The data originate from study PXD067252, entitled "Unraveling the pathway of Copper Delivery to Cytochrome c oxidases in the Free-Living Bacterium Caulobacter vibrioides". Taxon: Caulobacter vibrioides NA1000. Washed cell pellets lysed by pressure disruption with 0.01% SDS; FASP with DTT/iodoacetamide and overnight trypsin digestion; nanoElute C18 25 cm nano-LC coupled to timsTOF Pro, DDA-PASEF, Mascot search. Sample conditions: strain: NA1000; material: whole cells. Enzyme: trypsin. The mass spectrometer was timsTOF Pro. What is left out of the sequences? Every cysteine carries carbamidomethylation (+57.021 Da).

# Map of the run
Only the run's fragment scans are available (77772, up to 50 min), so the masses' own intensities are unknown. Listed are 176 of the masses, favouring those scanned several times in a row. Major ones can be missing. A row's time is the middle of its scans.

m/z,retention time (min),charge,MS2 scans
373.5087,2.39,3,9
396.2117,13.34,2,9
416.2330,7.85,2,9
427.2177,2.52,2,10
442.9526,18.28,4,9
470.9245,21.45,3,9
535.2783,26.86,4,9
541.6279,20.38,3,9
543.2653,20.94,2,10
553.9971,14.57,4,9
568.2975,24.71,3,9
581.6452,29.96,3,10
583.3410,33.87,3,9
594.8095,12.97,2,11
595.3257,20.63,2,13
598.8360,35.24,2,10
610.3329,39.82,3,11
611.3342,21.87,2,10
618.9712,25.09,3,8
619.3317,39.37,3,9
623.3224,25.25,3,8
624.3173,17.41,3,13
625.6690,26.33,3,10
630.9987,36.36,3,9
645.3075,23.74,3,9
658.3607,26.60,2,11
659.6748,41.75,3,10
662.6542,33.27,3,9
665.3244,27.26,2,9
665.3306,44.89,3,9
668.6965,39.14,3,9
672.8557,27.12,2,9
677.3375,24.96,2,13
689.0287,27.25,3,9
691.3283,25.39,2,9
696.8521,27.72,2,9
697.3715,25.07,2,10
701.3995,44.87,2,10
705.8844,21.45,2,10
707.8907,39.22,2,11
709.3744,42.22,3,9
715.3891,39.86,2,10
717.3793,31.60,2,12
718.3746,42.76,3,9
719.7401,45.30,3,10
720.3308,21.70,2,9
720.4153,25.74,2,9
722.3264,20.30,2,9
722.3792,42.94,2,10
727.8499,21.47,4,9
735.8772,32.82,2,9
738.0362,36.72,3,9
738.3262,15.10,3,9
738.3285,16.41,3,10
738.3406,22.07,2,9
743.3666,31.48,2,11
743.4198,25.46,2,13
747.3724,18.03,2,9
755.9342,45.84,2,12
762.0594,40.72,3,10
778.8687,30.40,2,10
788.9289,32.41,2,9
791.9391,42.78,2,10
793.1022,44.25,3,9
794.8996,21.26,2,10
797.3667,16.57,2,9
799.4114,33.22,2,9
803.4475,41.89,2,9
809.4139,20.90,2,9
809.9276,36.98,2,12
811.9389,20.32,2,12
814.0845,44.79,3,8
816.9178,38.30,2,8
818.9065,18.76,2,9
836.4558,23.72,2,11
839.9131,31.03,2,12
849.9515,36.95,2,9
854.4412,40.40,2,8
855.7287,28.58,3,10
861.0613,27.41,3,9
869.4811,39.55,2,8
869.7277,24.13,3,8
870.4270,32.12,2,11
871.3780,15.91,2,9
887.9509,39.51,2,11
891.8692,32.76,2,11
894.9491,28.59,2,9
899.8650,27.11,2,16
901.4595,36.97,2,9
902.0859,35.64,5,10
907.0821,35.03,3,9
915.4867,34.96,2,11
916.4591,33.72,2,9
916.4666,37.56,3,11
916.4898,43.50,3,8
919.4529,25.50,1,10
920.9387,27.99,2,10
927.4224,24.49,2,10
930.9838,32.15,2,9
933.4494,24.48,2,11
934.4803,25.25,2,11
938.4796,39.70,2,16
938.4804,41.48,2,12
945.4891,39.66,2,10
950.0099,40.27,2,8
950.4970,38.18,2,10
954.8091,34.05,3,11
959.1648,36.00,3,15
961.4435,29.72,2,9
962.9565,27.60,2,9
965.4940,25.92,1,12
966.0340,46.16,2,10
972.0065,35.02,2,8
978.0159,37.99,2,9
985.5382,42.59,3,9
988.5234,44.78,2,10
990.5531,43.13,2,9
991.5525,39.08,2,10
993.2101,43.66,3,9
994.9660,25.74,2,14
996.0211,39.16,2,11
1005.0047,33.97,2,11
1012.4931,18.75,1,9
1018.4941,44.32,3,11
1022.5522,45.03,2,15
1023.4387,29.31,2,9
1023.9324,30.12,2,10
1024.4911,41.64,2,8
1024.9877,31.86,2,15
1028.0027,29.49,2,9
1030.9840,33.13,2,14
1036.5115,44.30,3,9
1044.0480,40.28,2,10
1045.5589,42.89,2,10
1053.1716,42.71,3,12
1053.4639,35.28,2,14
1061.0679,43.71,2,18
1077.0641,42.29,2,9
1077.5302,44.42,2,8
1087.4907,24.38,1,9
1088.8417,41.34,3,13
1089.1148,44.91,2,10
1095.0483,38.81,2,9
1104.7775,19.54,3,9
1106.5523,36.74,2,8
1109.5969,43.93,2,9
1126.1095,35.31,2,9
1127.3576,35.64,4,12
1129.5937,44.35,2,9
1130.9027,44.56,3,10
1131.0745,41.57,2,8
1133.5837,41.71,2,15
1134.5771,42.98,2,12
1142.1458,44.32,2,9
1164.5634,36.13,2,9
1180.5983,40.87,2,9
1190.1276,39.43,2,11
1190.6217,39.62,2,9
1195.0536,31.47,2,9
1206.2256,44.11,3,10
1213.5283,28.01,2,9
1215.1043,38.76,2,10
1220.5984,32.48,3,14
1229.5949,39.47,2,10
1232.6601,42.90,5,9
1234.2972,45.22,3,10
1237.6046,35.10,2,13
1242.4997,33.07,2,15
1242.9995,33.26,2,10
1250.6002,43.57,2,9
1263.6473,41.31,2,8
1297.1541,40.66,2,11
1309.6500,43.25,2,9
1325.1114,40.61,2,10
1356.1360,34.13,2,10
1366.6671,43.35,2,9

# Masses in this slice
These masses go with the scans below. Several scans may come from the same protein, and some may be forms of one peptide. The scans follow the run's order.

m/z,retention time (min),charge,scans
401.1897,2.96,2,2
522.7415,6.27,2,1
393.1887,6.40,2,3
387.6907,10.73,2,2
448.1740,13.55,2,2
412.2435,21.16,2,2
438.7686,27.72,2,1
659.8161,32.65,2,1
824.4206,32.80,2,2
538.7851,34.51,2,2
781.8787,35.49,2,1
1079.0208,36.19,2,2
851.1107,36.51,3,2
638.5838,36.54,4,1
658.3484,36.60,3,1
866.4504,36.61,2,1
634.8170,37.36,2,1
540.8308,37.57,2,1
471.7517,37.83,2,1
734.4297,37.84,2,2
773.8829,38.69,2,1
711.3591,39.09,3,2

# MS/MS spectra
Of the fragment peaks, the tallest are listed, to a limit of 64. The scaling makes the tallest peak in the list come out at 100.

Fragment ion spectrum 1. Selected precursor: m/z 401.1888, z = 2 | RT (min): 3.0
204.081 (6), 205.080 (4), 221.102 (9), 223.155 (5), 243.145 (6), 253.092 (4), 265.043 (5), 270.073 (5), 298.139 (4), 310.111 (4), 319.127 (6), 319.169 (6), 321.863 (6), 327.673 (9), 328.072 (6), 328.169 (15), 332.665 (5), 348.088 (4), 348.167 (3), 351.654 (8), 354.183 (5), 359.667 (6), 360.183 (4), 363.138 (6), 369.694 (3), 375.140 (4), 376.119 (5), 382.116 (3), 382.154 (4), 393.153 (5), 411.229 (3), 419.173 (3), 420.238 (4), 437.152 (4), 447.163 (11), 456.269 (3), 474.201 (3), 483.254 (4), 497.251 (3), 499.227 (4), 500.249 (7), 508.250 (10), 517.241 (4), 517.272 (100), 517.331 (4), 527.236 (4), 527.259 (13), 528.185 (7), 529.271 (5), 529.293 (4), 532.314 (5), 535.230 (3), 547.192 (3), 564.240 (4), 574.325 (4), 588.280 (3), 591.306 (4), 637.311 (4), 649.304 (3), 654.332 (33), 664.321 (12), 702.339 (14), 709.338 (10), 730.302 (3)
Labelled peaks: b2-CH4SO at 221.102, y6²⁺ at 327.673, b3-H2O at 382.116, b4-CH4SO at 393.153, y5-NH3 at 500.249, y5 at 517.272, b5 at 528.185, y6-NH3 at 637.311, y6 at 654.332
Best match: M[Oxidation]HDGAVR
Certainty: fairly confident, 85%
From: Polyferredoxin protein fixG (fixG, A0A0H3C861)

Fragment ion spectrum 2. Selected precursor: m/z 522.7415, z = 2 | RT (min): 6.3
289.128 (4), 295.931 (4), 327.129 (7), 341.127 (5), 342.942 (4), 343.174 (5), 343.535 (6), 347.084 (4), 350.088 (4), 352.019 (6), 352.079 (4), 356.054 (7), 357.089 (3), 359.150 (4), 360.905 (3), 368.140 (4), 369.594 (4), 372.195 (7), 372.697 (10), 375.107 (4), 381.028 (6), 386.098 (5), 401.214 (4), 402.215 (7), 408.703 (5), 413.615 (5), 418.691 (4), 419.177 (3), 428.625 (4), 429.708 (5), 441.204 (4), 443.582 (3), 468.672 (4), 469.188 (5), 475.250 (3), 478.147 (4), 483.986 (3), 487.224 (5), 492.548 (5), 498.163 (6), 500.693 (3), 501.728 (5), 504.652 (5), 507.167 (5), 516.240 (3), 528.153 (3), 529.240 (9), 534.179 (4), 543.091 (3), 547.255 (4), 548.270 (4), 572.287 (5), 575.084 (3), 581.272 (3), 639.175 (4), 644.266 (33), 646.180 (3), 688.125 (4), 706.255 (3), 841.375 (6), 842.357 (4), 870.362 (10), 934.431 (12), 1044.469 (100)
Labelled peaks: y6²⁺ at 372.195, y3 at 401.214, y7²⁺ at 429.708, y8²⁺ at 487.224, y4 at 516.240, b5 at 529.240, b6 at 644.266, y7-NH3 at 841.375, b8 at 870.362, prec at 1044.469
Best match: ADDARDPER
Certainty: confident, 98%
From: Oligoendopeptidase F (B7Z12_08265, A0A258D7Q3)

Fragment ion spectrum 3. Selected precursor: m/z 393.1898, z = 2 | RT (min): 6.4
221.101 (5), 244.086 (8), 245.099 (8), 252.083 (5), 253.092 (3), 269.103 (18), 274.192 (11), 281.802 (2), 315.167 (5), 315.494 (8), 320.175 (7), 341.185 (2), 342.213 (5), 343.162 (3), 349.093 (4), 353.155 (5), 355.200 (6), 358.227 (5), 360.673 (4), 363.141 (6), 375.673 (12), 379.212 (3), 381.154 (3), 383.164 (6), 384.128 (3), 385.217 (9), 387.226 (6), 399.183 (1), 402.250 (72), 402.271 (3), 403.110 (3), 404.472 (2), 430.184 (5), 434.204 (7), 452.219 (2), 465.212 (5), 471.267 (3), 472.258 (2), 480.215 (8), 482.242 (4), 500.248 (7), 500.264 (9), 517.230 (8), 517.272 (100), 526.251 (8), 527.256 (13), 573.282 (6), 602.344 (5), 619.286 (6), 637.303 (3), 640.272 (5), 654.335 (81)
Labelled peaks: int HD at 253.092, b2 at 269.103, y2 at 274.192, int DGAV at 343.162, int HDGA at 381.154, b3 at 384.128, y4-NH3 at 385.217, y4 at 402.250, y5-NH3 at 500.248, y5 at 517.272, y6-NH3 at 637.303, y6 at 654.335
Best match: MHDGAVR
Certainty: fairly confident, 95%
From: Polyferredoxin protein fixG (fixG, A0A0H3C861)

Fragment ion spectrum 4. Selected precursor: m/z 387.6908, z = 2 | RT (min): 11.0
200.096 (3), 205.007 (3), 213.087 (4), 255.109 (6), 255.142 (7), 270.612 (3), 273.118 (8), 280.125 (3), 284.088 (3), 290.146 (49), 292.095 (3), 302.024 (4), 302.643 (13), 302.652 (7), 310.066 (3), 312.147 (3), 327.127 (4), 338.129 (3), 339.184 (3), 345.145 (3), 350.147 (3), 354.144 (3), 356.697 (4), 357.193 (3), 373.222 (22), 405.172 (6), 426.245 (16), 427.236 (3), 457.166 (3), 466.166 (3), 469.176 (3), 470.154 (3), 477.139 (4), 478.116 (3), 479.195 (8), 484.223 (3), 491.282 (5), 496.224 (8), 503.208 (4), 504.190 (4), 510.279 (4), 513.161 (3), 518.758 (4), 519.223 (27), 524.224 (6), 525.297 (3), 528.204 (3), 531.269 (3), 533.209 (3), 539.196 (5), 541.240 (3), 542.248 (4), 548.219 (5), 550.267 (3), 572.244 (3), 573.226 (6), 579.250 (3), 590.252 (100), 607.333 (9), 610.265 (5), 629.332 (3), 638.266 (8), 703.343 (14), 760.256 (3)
Labelled peaks: y2-NH3 at 273.118, y2 at 290.146, y3 at 405.172, y4 at 519.223, y5-H2O at 572.244, y5-NH3 at 573.226, y5 at 590.252, y6 at 703.343
Best match: ALANDDR
Certainty: confident, 99%
From: Oligoendopeptidase F (B7Z12_08265, A0A258D7Q3)

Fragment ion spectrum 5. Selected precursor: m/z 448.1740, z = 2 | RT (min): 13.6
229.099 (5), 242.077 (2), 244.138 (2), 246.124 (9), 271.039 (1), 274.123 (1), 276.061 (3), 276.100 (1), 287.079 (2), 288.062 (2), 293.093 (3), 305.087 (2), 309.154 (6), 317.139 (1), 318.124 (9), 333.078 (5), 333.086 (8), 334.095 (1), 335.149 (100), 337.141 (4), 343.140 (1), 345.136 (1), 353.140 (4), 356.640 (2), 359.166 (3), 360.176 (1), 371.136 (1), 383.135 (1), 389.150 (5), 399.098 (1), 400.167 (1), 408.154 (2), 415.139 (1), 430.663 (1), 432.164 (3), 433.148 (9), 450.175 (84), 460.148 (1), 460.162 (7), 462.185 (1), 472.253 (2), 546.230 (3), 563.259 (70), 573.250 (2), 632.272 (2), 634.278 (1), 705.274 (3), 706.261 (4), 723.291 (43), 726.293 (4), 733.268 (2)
Labelled peaks: int CI-CO at 246.124, int CI at 274.123, a3 at 305.087, y2-H2O at 317.139, y2-NH3 at 318.124, b3 at 333.086, y2 at 335.149, y5-H2O²⁺ at 353.140, int DCI at 389.150, y3-H2O at 432.164, y3-NH3 at 433.148, y3 at 450.175, y4-NH3 at 546.230, y4 at 563.259, y5-H2O at 705.274, y5-NH3 at 706.261, y5 at 723.291
Best match: GDCIDCR
Certainty: confident, 99%
From: Polyferredoxin protein fixG (fixG, A0A0H3C861)

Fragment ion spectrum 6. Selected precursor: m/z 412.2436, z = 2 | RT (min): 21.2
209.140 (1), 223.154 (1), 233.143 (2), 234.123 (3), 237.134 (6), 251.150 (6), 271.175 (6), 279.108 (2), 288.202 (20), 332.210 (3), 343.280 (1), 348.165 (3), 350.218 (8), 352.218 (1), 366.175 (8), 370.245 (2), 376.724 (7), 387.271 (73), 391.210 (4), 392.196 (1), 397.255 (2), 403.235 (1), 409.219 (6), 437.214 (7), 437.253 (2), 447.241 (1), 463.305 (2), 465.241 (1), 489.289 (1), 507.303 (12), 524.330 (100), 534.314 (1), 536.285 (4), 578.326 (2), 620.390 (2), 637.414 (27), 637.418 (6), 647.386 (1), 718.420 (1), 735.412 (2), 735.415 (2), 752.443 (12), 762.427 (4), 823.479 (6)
Labelled peaks: int HV-CO at 209.140, int LH-CO at 223.154, int HV at 237.134, int LH at 251.150, y2-NH3 at 271.175, y2 at 288.202, int LHV at 350.218, int DLH at 366.175, y3-NH3 at 370.245, y6²⁺ at 376.724, y3 at 387.271, prec-H2O²⁺ at 403.235, a4 at 409.219, b4 at 437.214, int LHVI at 463.305, y4-NH3 at 507.303, y4 at 524.330, b5 at 536.285, y5-NH3 at 620.390, y5 at 637.414, y6-NH3 at 735.415, y6 at 752.443, prec at 823.479
Best match: ADLHVIR
Certainty: confident, 99%
From: Polyferredoxin protein fixG (fixG, A0A0H3C861)

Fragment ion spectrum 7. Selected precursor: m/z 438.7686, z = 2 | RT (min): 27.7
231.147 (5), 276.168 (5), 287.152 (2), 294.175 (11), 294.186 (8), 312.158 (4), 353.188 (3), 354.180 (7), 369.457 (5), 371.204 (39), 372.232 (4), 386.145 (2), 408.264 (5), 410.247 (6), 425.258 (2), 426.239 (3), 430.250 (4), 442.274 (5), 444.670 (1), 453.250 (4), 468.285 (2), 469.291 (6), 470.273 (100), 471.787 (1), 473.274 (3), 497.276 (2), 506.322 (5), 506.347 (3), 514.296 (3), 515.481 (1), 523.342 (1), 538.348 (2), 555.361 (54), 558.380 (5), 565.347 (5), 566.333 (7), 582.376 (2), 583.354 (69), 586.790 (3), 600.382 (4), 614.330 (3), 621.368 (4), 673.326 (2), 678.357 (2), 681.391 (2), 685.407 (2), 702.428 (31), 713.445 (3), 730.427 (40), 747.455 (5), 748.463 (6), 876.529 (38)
Labelled peaks: y2 at 294.186, b3-H2O at 353.188, b3-NH3 at 354.180, b3 at 371.204, prec-NH3²⁺ at 430.250, b4-NH3 at 453.250, b4 at 470.273, a5 at 555.361, b5-H2O at 565.347, b5-NH3 at 566.333, b5 at 583.354, y5 at 621.368, y6-H2O at 702.428, b6 at 730.427, prec at 876.529
Best match: RVDVLFK
Certainty: confident, 98%
From: Small-conductance mechanosensitive channel (mcsS, A0A0H3CDV2)

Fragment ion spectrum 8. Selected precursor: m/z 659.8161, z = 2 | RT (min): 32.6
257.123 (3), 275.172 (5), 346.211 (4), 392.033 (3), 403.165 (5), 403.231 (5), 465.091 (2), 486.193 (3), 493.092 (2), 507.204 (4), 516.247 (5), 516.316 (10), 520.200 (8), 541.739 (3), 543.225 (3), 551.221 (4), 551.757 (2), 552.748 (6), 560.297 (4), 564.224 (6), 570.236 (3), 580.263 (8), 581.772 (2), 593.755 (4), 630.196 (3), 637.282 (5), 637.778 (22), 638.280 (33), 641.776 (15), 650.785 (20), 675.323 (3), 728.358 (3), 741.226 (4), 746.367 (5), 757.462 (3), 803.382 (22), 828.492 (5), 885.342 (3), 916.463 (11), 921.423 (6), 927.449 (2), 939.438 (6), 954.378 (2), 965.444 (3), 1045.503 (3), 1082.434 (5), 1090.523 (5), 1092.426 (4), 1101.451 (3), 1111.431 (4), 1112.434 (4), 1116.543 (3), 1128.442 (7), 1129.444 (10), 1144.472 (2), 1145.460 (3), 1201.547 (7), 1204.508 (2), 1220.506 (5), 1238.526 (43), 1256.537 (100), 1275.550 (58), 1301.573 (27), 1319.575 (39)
Labelled peaks: b4 at 403.165, b5 at 516.247, y4 at 560.297, y5 at 675.323, y6-H2O at 728.358, y6 at 746.367, y7 at 803.382, y8 at 916.463, y9 at 1045.503, y10 at 1116.543
Best match: MAAELGADWQAR
Certainty: fairly confident, 90%
From: Oligoendopeptidase F (B7Z12_08265, A0A258D7Q3)

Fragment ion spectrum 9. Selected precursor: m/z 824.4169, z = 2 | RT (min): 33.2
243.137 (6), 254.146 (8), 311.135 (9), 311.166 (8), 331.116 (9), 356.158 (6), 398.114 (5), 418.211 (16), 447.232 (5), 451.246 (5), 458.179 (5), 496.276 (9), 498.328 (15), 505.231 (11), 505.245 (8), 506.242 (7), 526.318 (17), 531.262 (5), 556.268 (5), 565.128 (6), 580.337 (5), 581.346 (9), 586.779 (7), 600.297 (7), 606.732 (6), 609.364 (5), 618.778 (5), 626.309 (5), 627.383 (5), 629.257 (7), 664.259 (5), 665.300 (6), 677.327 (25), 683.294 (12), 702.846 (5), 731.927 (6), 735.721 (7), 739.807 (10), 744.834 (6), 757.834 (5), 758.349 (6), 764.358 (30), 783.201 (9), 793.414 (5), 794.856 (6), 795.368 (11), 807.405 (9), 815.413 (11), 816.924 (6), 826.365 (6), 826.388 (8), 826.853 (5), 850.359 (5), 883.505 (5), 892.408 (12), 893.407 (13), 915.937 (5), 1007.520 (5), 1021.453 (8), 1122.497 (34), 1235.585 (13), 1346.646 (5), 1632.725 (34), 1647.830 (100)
Labelled peaks: y4 at 418.211, a5 at 498.328, y5 at 505.231, b5 at 526.318, b6-H2O at 609.364, b6 at 627.383, y7 at 677.327, y8 at 764.358, prec-H2O²⁺ at 815.413, y9 at 892.408, y9 13C at 893.407, y10 at 1021.453, y11 at 1122.497, y12 at 1235.585
Best match: LGLELTEQSTASEGGR
Certainty: confident, 99%
From: Type II secretion pathway protein L (CCNA_00180, A0A0H3C657)

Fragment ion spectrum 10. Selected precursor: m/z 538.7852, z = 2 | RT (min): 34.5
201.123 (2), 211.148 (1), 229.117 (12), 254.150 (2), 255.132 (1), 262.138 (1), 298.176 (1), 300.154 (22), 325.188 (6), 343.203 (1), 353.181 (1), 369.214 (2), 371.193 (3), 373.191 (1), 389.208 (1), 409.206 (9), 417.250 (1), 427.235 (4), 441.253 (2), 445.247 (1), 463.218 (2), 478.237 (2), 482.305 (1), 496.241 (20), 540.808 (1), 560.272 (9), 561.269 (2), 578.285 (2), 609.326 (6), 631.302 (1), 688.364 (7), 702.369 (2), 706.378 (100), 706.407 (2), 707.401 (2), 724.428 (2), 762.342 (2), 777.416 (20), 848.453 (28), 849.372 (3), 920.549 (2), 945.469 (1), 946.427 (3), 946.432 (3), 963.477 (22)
Labelled peaks: a2 at 201.123, b2 at 229.117, y2 at 262.138, int PLS at 298.176, b3 at 300.154, b4-H2O at 353.181, int APLS at 369.214, b4 at 371.193, y7²⁺ at 389.208, y3 at 409.206, int PLSF at 445.247, int LSFD at 463.218, y4-H2O at 478.237, y4 at 496.241, int PLSFD at 560.272, y5 at 609.326, y6-H2O at 688.364, y6 at 706.378, y7 at 777.416, y8 at 848.453, y9-H2O at 945.469, y9 at 963.477
Best match: LDAAPLSFDK
Certainty: confident, 99%
From: Polyferredoxin protein fixG (fixG, A0A0H3C861)

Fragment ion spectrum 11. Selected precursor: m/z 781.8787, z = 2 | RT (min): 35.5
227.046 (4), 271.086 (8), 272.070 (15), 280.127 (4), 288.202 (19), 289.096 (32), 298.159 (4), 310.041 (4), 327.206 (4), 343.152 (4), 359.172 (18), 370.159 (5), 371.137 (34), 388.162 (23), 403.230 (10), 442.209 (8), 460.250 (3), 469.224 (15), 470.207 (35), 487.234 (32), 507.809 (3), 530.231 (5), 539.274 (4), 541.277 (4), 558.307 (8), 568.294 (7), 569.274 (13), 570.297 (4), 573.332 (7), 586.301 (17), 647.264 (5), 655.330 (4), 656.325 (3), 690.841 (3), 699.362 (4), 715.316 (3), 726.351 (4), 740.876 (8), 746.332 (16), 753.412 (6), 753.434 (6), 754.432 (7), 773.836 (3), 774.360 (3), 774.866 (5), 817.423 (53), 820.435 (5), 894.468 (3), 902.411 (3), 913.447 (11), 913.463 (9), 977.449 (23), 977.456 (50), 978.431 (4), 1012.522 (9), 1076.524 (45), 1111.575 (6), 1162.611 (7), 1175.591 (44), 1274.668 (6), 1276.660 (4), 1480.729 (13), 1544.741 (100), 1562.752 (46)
Labelled peaks: b2-H2O at 271.086, b2-NH3 at 272.070, y2 at 288.202, b2 at 289.096, int CVV at 359.172, b3-NH3 at 371.137, b3 at 388.162, y3 at 403.230, b4-H2O at 469.224, b4-NH3 at 470.207, b4 at 487.234, int PM[Oxidation]GID at 530.231, a5 at 558.307, b5-H2O at 568.294, b5-NH3 at 569.274, y5 at 573.332, b5 at 586.301, b6 at 746.332, y7 at 817.423, y8 at 977.456, y9-CH4SO at 1012.522, y9 at 1076.524, y10 at 1175.591, y11 at 1274.668, prec at 1562.752
Best match: QCVVVCPM[Oxidation]GIDIR
Certainty: confident, 99%
From: Polyferredoxin protein fixG (fixG, A0A0H3C861)

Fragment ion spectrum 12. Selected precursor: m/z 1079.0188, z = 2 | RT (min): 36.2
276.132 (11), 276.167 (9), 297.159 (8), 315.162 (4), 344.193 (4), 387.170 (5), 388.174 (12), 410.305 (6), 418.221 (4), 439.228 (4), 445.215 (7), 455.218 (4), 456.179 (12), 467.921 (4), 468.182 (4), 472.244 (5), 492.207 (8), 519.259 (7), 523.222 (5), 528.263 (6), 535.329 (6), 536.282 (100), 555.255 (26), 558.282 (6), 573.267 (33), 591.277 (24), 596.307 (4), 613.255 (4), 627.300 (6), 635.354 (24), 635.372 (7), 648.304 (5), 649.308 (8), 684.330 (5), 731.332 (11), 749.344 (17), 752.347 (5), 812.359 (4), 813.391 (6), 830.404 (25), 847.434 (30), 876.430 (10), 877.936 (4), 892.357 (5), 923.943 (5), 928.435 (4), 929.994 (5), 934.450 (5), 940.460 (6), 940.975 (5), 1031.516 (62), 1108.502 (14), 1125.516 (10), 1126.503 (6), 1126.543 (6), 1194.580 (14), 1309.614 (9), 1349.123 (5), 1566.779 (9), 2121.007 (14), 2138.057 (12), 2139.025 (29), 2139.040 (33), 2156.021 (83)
Labelled peaks: none
Best match: unassigned
Some peaks fit a peptide that may have been co-isolated: EFQSVGTVNYPSPDVPYTR/2 at m/z 1078.52, with y2 at 276.167, y3 at 439.228, b4 at 492.207, y4 at 536.282, b5 at 591.277, y5 at 635.354, b6 at 648.304, b7 at 749.344, y7 at 847.434, y9 at 1031.516, b10 at 1125.516, y10 at 1194.580, b12 at 1309.614

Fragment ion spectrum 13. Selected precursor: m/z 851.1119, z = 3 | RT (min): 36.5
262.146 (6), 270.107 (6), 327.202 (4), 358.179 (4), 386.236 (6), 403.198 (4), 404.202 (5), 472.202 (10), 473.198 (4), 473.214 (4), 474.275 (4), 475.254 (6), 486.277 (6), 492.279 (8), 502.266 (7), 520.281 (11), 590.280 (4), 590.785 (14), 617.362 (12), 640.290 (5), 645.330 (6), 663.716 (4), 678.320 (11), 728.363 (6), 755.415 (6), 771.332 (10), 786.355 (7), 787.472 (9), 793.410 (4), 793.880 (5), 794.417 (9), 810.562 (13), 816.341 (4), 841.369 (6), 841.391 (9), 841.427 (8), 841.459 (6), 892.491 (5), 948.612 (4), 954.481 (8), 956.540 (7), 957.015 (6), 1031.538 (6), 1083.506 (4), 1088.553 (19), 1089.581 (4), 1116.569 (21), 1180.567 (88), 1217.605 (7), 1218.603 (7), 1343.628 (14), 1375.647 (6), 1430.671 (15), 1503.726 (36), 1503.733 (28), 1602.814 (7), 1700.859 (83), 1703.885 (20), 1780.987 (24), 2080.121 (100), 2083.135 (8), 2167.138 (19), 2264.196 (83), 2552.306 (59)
Labelled peaks: b3-H2O at 270.107, b5 at 472.202, b7 at 640.290, b8 at 771.332, y7 at 810.562, y19-H2O²⁺ at 1031.538, b23-NH3²⁺ at 1180.567, y16 at 1780.987, y19 at 2080.121, y20 at 2167.138, y21 at 2264.196
Best match: ATDPSPAMPGEGEHHNLLALIKPR
Certainty: fairly confident, 90%
From: Small-conductance mechanosensitive channel (mcsS, A0A0H3CDV2)
Apparently also in the isolation window: VVAGSAEGDEGLLELSR/2 at m/z 851.44, with b4 at 327.202, y5 at 617.362, y10 at 1088.553, y11 at 1217.605, y15 at 1503.726

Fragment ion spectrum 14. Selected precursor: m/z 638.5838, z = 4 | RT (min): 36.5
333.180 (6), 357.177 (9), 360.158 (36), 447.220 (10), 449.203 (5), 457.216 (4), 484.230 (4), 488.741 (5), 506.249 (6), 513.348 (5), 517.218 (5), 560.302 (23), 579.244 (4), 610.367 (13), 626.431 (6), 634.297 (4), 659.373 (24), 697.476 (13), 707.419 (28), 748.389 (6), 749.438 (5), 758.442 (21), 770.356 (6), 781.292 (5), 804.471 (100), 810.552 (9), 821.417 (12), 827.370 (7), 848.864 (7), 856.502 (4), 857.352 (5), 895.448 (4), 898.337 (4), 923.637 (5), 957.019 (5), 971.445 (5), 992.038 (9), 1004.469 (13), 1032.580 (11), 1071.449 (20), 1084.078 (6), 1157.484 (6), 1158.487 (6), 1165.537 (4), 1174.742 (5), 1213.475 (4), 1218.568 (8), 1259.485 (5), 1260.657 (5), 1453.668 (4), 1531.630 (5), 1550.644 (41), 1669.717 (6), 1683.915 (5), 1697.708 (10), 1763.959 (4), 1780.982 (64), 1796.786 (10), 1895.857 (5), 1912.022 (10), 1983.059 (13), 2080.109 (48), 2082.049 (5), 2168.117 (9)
The same neutral mass as scan 13, at another charge and at about the same time. The peaks in common include scan 13's y7, y16 and y19.
Labelled peaks: y4 at 513.348, y5 at 626.431, y6 at 697.476, y13²⁺ at 749.438, y7 at 810.552, y8 at 923.637, y18²⁺ at 992.038, y20²⁺ at 1084.078, y10 at 1174.742, y15 at 1683.915, y16-NH3 at 1763.959, y16 at 1780.982, y17 at 1912.022, y18 at 1983.059, y19 at 2080.109
Best match: ATDPSPAMPGEGEHHNLLALIKPR
Certainty: confident, 99%
From: Small-conductance mechanosensitive channel (mcsS, A0A0H3CDV2)
Apparently also in the isolation window: HRPDYTPHVDCGDFVVVINADK/4 at m/z 639.31, with y4 at 447.220, b4 at 506.249, y5 at 560.302, y6 at 659.373, y7 at 758.442, b6 at 770.356, b8 at 1004.469, b10 at 1218.568, b13 at 1550.644, b14 at 1697.708, b15 at 1796.786, b16 at 1895.857

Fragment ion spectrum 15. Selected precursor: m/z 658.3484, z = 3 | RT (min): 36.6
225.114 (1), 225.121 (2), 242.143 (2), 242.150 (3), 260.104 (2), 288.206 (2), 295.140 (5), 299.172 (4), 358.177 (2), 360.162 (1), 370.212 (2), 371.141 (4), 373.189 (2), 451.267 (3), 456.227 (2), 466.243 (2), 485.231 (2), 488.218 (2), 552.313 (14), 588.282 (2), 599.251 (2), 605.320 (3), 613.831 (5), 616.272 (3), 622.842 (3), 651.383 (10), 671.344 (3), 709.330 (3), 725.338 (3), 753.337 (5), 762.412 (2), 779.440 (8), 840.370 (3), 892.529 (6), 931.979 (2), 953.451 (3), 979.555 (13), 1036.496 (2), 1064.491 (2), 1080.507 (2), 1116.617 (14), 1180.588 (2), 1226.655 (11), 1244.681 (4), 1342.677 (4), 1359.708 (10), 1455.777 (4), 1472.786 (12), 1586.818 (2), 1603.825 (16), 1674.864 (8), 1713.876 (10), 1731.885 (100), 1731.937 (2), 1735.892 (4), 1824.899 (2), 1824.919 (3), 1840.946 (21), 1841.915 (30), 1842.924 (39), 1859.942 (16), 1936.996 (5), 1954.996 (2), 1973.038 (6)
Labelled peaks: b2-NH3 at 225.121, b2 at 242.150, y2 at 288.206, b3 at 299.172, int MLD at 360.162, b4 at 370.212, int GAML at 373.189, y3 at 451.267, int QHSL at 466.243, int MLDQ at 488.218, y4 at 552.313, y10-H2O²⁺ at 613.831, y10²⁺ at 622.842, y5 at 651.383, y11-H2O²⁺ at 671.344, y6-NH3 at 762.412, y6 at 779.440, y7 at 892.529, y8 at 979.555, b10-NH3 at 1064.491, y9 at 1116.617, y10-H2O at 1226.655, y10 at 1244.681, y11-NH3 at 1342.677, y11 at 1359.708, y12 at 1472.786, y13-NH3 at 1586.818, y13 at 1603.825, y14 at 1674.864, y15-H2O at 1713.876, y15 at 1731.885, y16-NH3 at 1842.924, y16 at 1859.942, prec at 1973.038
Best match: IQGAMLDQHSLQVTYLR
Certainty: confident, 99%
From: Polyferredoxin protein fixG (fixG, A0A0H3C861)

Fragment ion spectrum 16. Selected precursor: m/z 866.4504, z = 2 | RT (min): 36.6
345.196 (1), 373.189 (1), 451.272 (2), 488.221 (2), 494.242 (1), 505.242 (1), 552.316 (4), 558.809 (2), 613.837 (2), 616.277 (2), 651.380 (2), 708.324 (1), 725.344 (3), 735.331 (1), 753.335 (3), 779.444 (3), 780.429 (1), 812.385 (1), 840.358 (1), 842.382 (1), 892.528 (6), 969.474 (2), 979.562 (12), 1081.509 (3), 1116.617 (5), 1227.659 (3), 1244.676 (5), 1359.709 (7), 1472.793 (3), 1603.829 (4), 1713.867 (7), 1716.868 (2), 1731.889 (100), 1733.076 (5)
Compared with scan 15, the neutral mass is about 241.14 Da lighter. Recurring here: scan 15's y6, y7, y8, y9, y10, y11, y12 and y13.
Labelled peaks: a4 at 345.196, b4 at 373.189, y3 at 451.272, b5 at 488.221, y4 at 552.316, y9²⁺ at 558.809, y10-H2O²⁺ at 613.837, b6 at 616.277, y5 at 651.380, a7 at 725.344, b7-H2O at 735.331, b7 at 753.335, y6 at 779.444, b8 at 840.358, y7 at 892.528, y8 at 979.562, b10 at 1081.509, y9 at 1116.617, y10-NH3 at 1227.659, y10 at 1244.676, y11 at 1359.709, y12 at 1472.793, y13 at 1603.829, prec at 1731.889
Best match: GAMLDQHSLQVTYLR
Certainty: confident, 99%
From: Polyferredoxin protein fixG (fixG, A0A0H3C861)

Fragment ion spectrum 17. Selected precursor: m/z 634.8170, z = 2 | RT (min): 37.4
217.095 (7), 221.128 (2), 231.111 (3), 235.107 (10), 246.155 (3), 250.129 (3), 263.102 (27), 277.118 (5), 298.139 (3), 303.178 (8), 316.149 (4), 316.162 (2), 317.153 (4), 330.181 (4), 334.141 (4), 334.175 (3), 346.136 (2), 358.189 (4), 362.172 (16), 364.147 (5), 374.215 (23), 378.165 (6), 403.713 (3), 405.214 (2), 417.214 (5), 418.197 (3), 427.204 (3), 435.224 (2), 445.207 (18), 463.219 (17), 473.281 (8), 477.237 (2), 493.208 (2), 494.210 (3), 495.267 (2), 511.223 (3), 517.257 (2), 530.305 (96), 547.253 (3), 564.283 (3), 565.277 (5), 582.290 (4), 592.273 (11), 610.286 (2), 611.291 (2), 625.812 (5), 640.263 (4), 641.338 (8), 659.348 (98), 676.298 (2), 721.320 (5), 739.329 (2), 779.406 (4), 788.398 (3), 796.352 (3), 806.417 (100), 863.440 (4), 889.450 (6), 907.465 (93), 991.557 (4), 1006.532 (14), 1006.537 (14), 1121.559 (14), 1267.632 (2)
Labelled peaks: a2 at 235.107, y2 at 246.155, b2 at 263.102, int FE at 277.118, int DVT-H2O at 298.139, y3 at 303.178, int DVT at 316.149, y7²⁺ at 330.181, int FEG at 334.141, a3 at 334.175, b3 at 362.172, y4 at 374.215, int TFE at 378.165, y8²⁺ at 403.713, a4 at 435.224, b4-H2O at 445.207, b4 at 463.219, y5 at 473.281, int VTFE at 477.237, y6 at 530.305, a5 at 582.290, b5-H2O at 592.273, b5 at 610.286, prec-H2O²⁺ at 625.812, y7-H2O at 641.338, y7 at 659.348, b6-H2O at 721.320, b6 at 739.329, y8-H2O at 788.398, b7 at 796.352, y8 at 806.417, y9-H2O at 889.450, y9 at 907.465, y10 at 1006.532, y11 at 1121.559
Best match: FDVTFEGVAGAR
Certainty: confident, 99%
From: Polyferredoxin protein fixG (fixG, A0A0H3C861)

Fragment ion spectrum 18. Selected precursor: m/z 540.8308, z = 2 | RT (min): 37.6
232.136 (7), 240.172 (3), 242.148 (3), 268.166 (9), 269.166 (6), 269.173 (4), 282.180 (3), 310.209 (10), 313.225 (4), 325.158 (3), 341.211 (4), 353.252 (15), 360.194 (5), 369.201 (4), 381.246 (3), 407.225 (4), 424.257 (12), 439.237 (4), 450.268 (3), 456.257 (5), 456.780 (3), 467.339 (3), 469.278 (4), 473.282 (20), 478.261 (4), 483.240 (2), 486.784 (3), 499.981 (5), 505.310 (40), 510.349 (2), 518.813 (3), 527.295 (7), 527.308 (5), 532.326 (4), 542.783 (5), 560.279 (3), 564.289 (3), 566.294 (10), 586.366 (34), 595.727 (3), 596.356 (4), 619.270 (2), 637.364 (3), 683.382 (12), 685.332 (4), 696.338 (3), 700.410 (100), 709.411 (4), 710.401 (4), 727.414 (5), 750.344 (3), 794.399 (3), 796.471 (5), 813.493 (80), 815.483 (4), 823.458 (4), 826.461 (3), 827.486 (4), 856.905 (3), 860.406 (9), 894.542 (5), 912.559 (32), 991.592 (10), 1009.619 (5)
Labelled peaks: a3 at 240.172, int LQ at 242.148, b3 at 268.166, int PVI at 310.209, a4 at 353.252, y3 at 360.194, b4 at 381.246, int PVIN at 424.257, y4-NH3 at 456.257, y8²⁺ at 456.780, int NLLQ at 469.278, y4 at 473.282, b5-NH3 at 478.261, y9²⁺ at 505.310, y5 at 586.366, y6-NH3 at 683.382, y6 at 700.410, y7-NH3 at 796.471, y7 at 813.493, y8 at 912.559, y9 at 1009.619
Best match: APVINLLQGR
Certainty: confident, 99%
From: Type II secretion pathway protein L (CCNA_00180, A0A0H3C657)

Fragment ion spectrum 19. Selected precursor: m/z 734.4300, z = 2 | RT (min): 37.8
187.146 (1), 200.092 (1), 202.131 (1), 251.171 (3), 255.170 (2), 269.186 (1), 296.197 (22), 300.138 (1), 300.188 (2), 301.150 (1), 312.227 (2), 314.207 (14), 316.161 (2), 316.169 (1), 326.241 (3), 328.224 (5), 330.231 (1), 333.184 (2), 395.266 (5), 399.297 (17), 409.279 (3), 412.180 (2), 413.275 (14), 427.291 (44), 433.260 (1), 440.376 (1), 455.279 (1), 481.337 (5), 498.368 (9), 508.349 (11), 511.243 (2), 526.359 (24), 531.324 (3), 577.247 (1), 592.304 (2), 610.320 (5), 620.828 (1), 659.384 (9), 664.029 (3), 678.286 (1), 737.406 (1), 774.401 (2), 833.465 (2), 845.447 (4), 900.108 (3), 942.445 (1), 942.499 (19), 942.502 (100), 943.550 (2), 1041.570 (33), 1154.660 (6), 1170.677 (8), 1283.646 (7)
Labelled peaks: b3-H2O at 296.197, b3 at 314.207, y3-NH3 at 316.161, int LIV at 326.241, int TLI at 328.224, y3 at 333.184, a4 at 399.297, b4-H2O at 409.279, int PADQ at 412.180, b4 at 427.291, a5 at 498.368, b5-H2O at 508.349, b5 at 526.359, y5 at 531.324, int PADQVV at 610.320, y6 at 659.384, y8 at 845.447, y9 at 942.499, y10 at 1041.570, y11 at 1154.660
Best match: VTLIVPADQVVSAR
Certainty: confident, 99%
From: Polyferredoxin protein fixG (fixG, A0A0H3C861)

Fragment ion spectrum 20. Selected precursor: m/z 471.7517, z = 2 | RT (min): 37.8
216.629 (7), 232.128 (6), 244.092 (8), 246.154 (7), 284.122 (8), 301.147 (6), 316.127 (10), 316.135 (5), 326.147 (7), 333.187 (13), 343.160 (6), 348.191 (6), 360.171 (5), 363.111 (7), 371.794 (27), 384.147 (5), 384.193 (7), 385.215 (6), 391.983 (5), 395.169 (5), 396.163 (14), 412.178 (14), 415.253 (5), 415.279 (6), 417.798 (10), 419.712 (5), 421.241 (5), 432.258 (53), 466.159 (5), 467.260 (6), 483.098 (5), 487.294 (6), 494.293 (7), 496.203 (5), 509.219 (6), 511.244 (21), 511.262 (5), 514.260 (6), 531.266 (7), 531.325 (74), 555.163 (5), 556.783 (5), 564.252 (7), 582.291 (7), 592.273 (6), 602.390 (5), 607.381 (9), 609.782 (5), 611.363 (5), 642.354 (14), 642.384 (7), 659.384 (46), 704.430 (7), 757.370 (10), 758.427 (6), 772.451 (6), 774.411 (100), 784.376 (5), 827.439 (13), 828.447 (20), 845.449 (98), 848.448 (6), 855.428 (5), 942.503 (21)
Against scan 19, this peptide measures about 525.36 Da lighter. Recurring here: that scan's y3, y5, y6 and y8.
Labelled peaks: y4²⁺ at 216.629, int DQ at 244.092, y2 at 246.154, b3 at 284.122, y3 at 333.187, int DQV at 343.160, b4 at 412.178, y4 at 432.258, b5 at 511.244, y5 at 531.325, y6-NH3 at 642.354, y6 at 659.384, y7-NH3 at 757.370, y7 at 774.411, y8-H2O at 827.439, y8 at 845.449, prec at 942.503
Best match: PADQVVSAR
Certainty: confident, 99%
From: Polyferredoxin protein fixG (fixG, A0A0H3C861)

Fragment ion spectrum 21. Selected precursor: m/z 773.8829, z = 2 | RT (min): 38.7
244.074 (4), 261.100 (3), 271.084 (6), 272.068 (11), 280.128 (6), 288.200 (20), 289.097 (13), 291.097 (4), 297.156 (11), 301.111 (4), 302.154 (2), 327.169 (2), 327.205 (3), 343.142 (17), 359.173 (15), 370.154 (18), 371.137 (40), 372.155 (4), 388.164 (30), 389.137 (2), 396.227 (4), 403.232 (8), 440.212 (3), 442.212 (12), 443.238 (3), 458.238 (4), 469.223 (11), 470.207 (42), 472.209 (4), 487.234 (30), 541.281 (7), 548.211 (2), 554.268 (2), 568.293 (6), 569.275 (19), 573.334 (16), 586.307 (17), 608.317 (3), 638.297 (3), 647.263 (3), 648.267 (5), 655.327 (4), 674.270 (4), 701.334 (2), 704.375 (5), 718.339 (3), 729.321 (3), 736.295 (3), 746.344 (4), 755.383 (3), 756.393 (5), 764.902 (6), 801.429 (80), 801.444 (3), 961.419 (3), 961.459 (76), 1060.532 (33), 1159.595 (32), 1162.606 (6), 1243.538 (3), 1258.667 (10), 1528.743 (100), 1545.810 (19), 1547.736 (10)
Compared with scan 11, this peptide measures about 15.99 Da lighter. Shared peaks include that scan's b2, b3, b4, b5, b6, y2, y3 and y5. Moved by the same mass: that scan's y7 to 801.429, y8 to 961.459, y9 to 1060.532, y10 to 1159.595, y11 to 1258.667.
Labelled peaks: a2 at 261.100, b2-H2O at 271.084, b2-NH3 at 272.068, y2 at 288.200, b2 at 289.097, int MGI at 302.154, int CVV at 359.173, b3-H2O at 370.154, b3-NH3 at 371.137, b3 at 388.164, y3 at 403.232, b4-H2O at 469.223, b4-NH3 at 470.207, b4 at 487.234, b5-H2O at 568.293, b5-NH3 at 569.275, y5 at 573.334, b5 at 586.307, y12-NH3²⁺ at 701.334, y6 at 704.375, a6 at 718.339, b6 at 746.344, y7 at 801.429, y8 at 961.459, y9 at 1060.532, y10 at 1159.595, y11 at 1258.667
Best match: QCVVVCPMGIDIR
Certainty: confident, 99%
From: Polyferredoxin protein fixG (fixG, A0A0H3C861)

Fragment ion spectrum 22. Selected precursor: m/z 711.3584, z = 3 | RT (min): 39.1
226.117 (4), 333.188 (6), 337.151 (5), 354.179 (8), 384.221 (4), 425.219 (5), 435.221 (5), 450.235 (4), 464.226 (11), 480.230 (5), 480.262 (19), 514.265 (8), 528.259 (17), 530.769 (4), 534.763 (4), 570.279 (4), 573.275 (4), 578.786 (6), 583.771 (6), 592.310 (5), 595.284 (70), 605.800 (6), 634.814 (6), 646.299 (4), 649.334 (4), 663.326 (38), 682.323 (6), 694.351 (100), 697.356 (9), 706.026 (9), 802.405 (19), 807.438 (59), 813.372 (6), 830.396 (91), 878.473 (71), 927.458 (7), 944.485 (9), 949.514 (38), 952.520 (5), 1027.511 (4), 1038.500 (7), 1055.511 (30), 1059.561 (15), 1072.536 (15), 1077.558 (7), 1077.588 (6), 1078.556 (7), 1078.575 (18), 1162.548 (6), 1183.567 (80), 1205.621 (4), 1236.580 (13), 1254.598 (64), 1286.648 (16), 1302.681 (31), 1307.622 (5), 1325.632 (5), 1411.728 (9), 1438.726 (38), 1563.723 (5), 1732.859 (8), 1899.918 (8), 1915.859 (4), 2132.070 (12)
Labelled peaks: int PQ at 226.117, y3 at 333.188, int PQQ at 354.179, b8²⁺ at 464.226, b4-NH3 at 480.230, y4 at 480.262, b9²⁺ at 528.259, y10-NH3²⁺ at 530.769, b10-NH3²⁺ at 583.771, y5 at 595.284, y18³⁺ at 649.334, b12²⁺ at 663.326, y6 at 694.351, a7 at 802.405, y7 at 807.438, b7-NH3 at 813.372, b7 at 830.396, y8 at 878.473, b8 at 927.458, y9 at 949.514, a9 at 1027.511, b9 at 1055.511, y10-H2O at 1059.561, y10 at 1077.558, y10 13C at 1078.556, b10 at 1183.567, y11 at 1205.621, b11-H2O at 1236.580, b11 at 1254.598, y12 at 1302.681, b12-H2O at 1307.622, b12 at 1325.632, b13 at 1438.726, y16 at 1732.859, prec at 2132.070
Best match: WGRPEGFPQQAALVDFTGR
Certainty: confident, 99%
From: Polyferredoxin protein fixG (fixG, A0A0H3C861)

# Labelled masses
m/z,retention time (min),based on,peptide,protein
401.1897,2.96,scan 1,M[Oxidation]HDGAVR,fixG
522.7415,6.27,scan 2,ADDARDPER,Oligoendopeptidase F (A0A258D7Q3)
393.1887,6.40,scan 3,MHDGAVR,fixG
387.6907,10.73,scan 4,ALANDDR,Oligoendopeptidase F (A0A258D7Q3)
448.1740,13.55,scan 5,GDCIDCR,fixG
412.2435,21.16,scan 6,ADLHVIR,fixG
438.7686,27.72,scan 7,RVDVLFK,mcsS
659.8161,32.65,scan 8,MAAELGADWQAR,Oligoendopeptidase F (A0A258D7Q3)
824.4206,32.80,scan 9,LGLELTEQSTASEGGR,Type II secretion pathway protein L (A0A0H3C657)
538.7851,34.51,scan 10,LDAAPLSFDK,fixG
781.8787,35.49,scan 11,QCVVVCPM[Oxidation]GIDIR,fixG
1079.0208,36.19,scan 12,unlabelled,-
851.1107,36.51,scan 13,ATDPSPAMPGEGEHHNLLALIKPR,mcsS
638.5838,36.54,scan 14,ATDPSPAMPGEGEHHNLLALIKPR,mcsS
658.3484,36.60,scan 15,IQGAMLDQHSLQVTYLR,fixG
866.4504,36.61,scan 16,GAMLDQHSLQVTYLR,fixG
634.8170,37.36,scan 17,FDVTFEGVAGAR,fixG
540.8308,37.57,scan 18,APVINLLQGR,Type II secretion pathway protein L (A0A0H3C657)
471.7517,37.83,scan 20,PADQVVSAR,fixG
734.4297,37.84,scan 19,VTLIVPADQVVSAR,fixG
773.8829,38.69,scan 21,QCVVVCPMGIDIR,fixG
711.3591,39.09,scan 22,WGRPEGFPQQAALVDFTGR,fixG

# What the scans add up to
- Scans 1, 3, 5, 6, 10, 11, 15, 16, 17, 19, 20, 21 and 22: 11 peptides of Polyferredoxin protein fixG (fixG, A0A0H3C861). These scans cover residues 72-90, 160-169, 246-262, 281-300, 381-387, 396-402, 419-430 and 441-454 of its 496 residues.
- Scans 2, 4 and 8: 3 peptides of Oligoendopeptidase F (B7Z12_08265, A0A258D7Q3). These scans cover residues 514-522, 617-628 and 830-836 of its 964 residues.
- Scans 7, 13 and 14: 2 peptides of Small-conductance mechanosensitive channel (mcsS, A0A0H3CDV2). These scans cover residues 198-204 and 290-313 of its 328 residues.
- Scans 9 and 18: 2 peptides of Type II secretion pathway protein L (CCNA_00180, A0A0H3C657). These scans cover residues 199-208 and 342-357 of its 368 residues.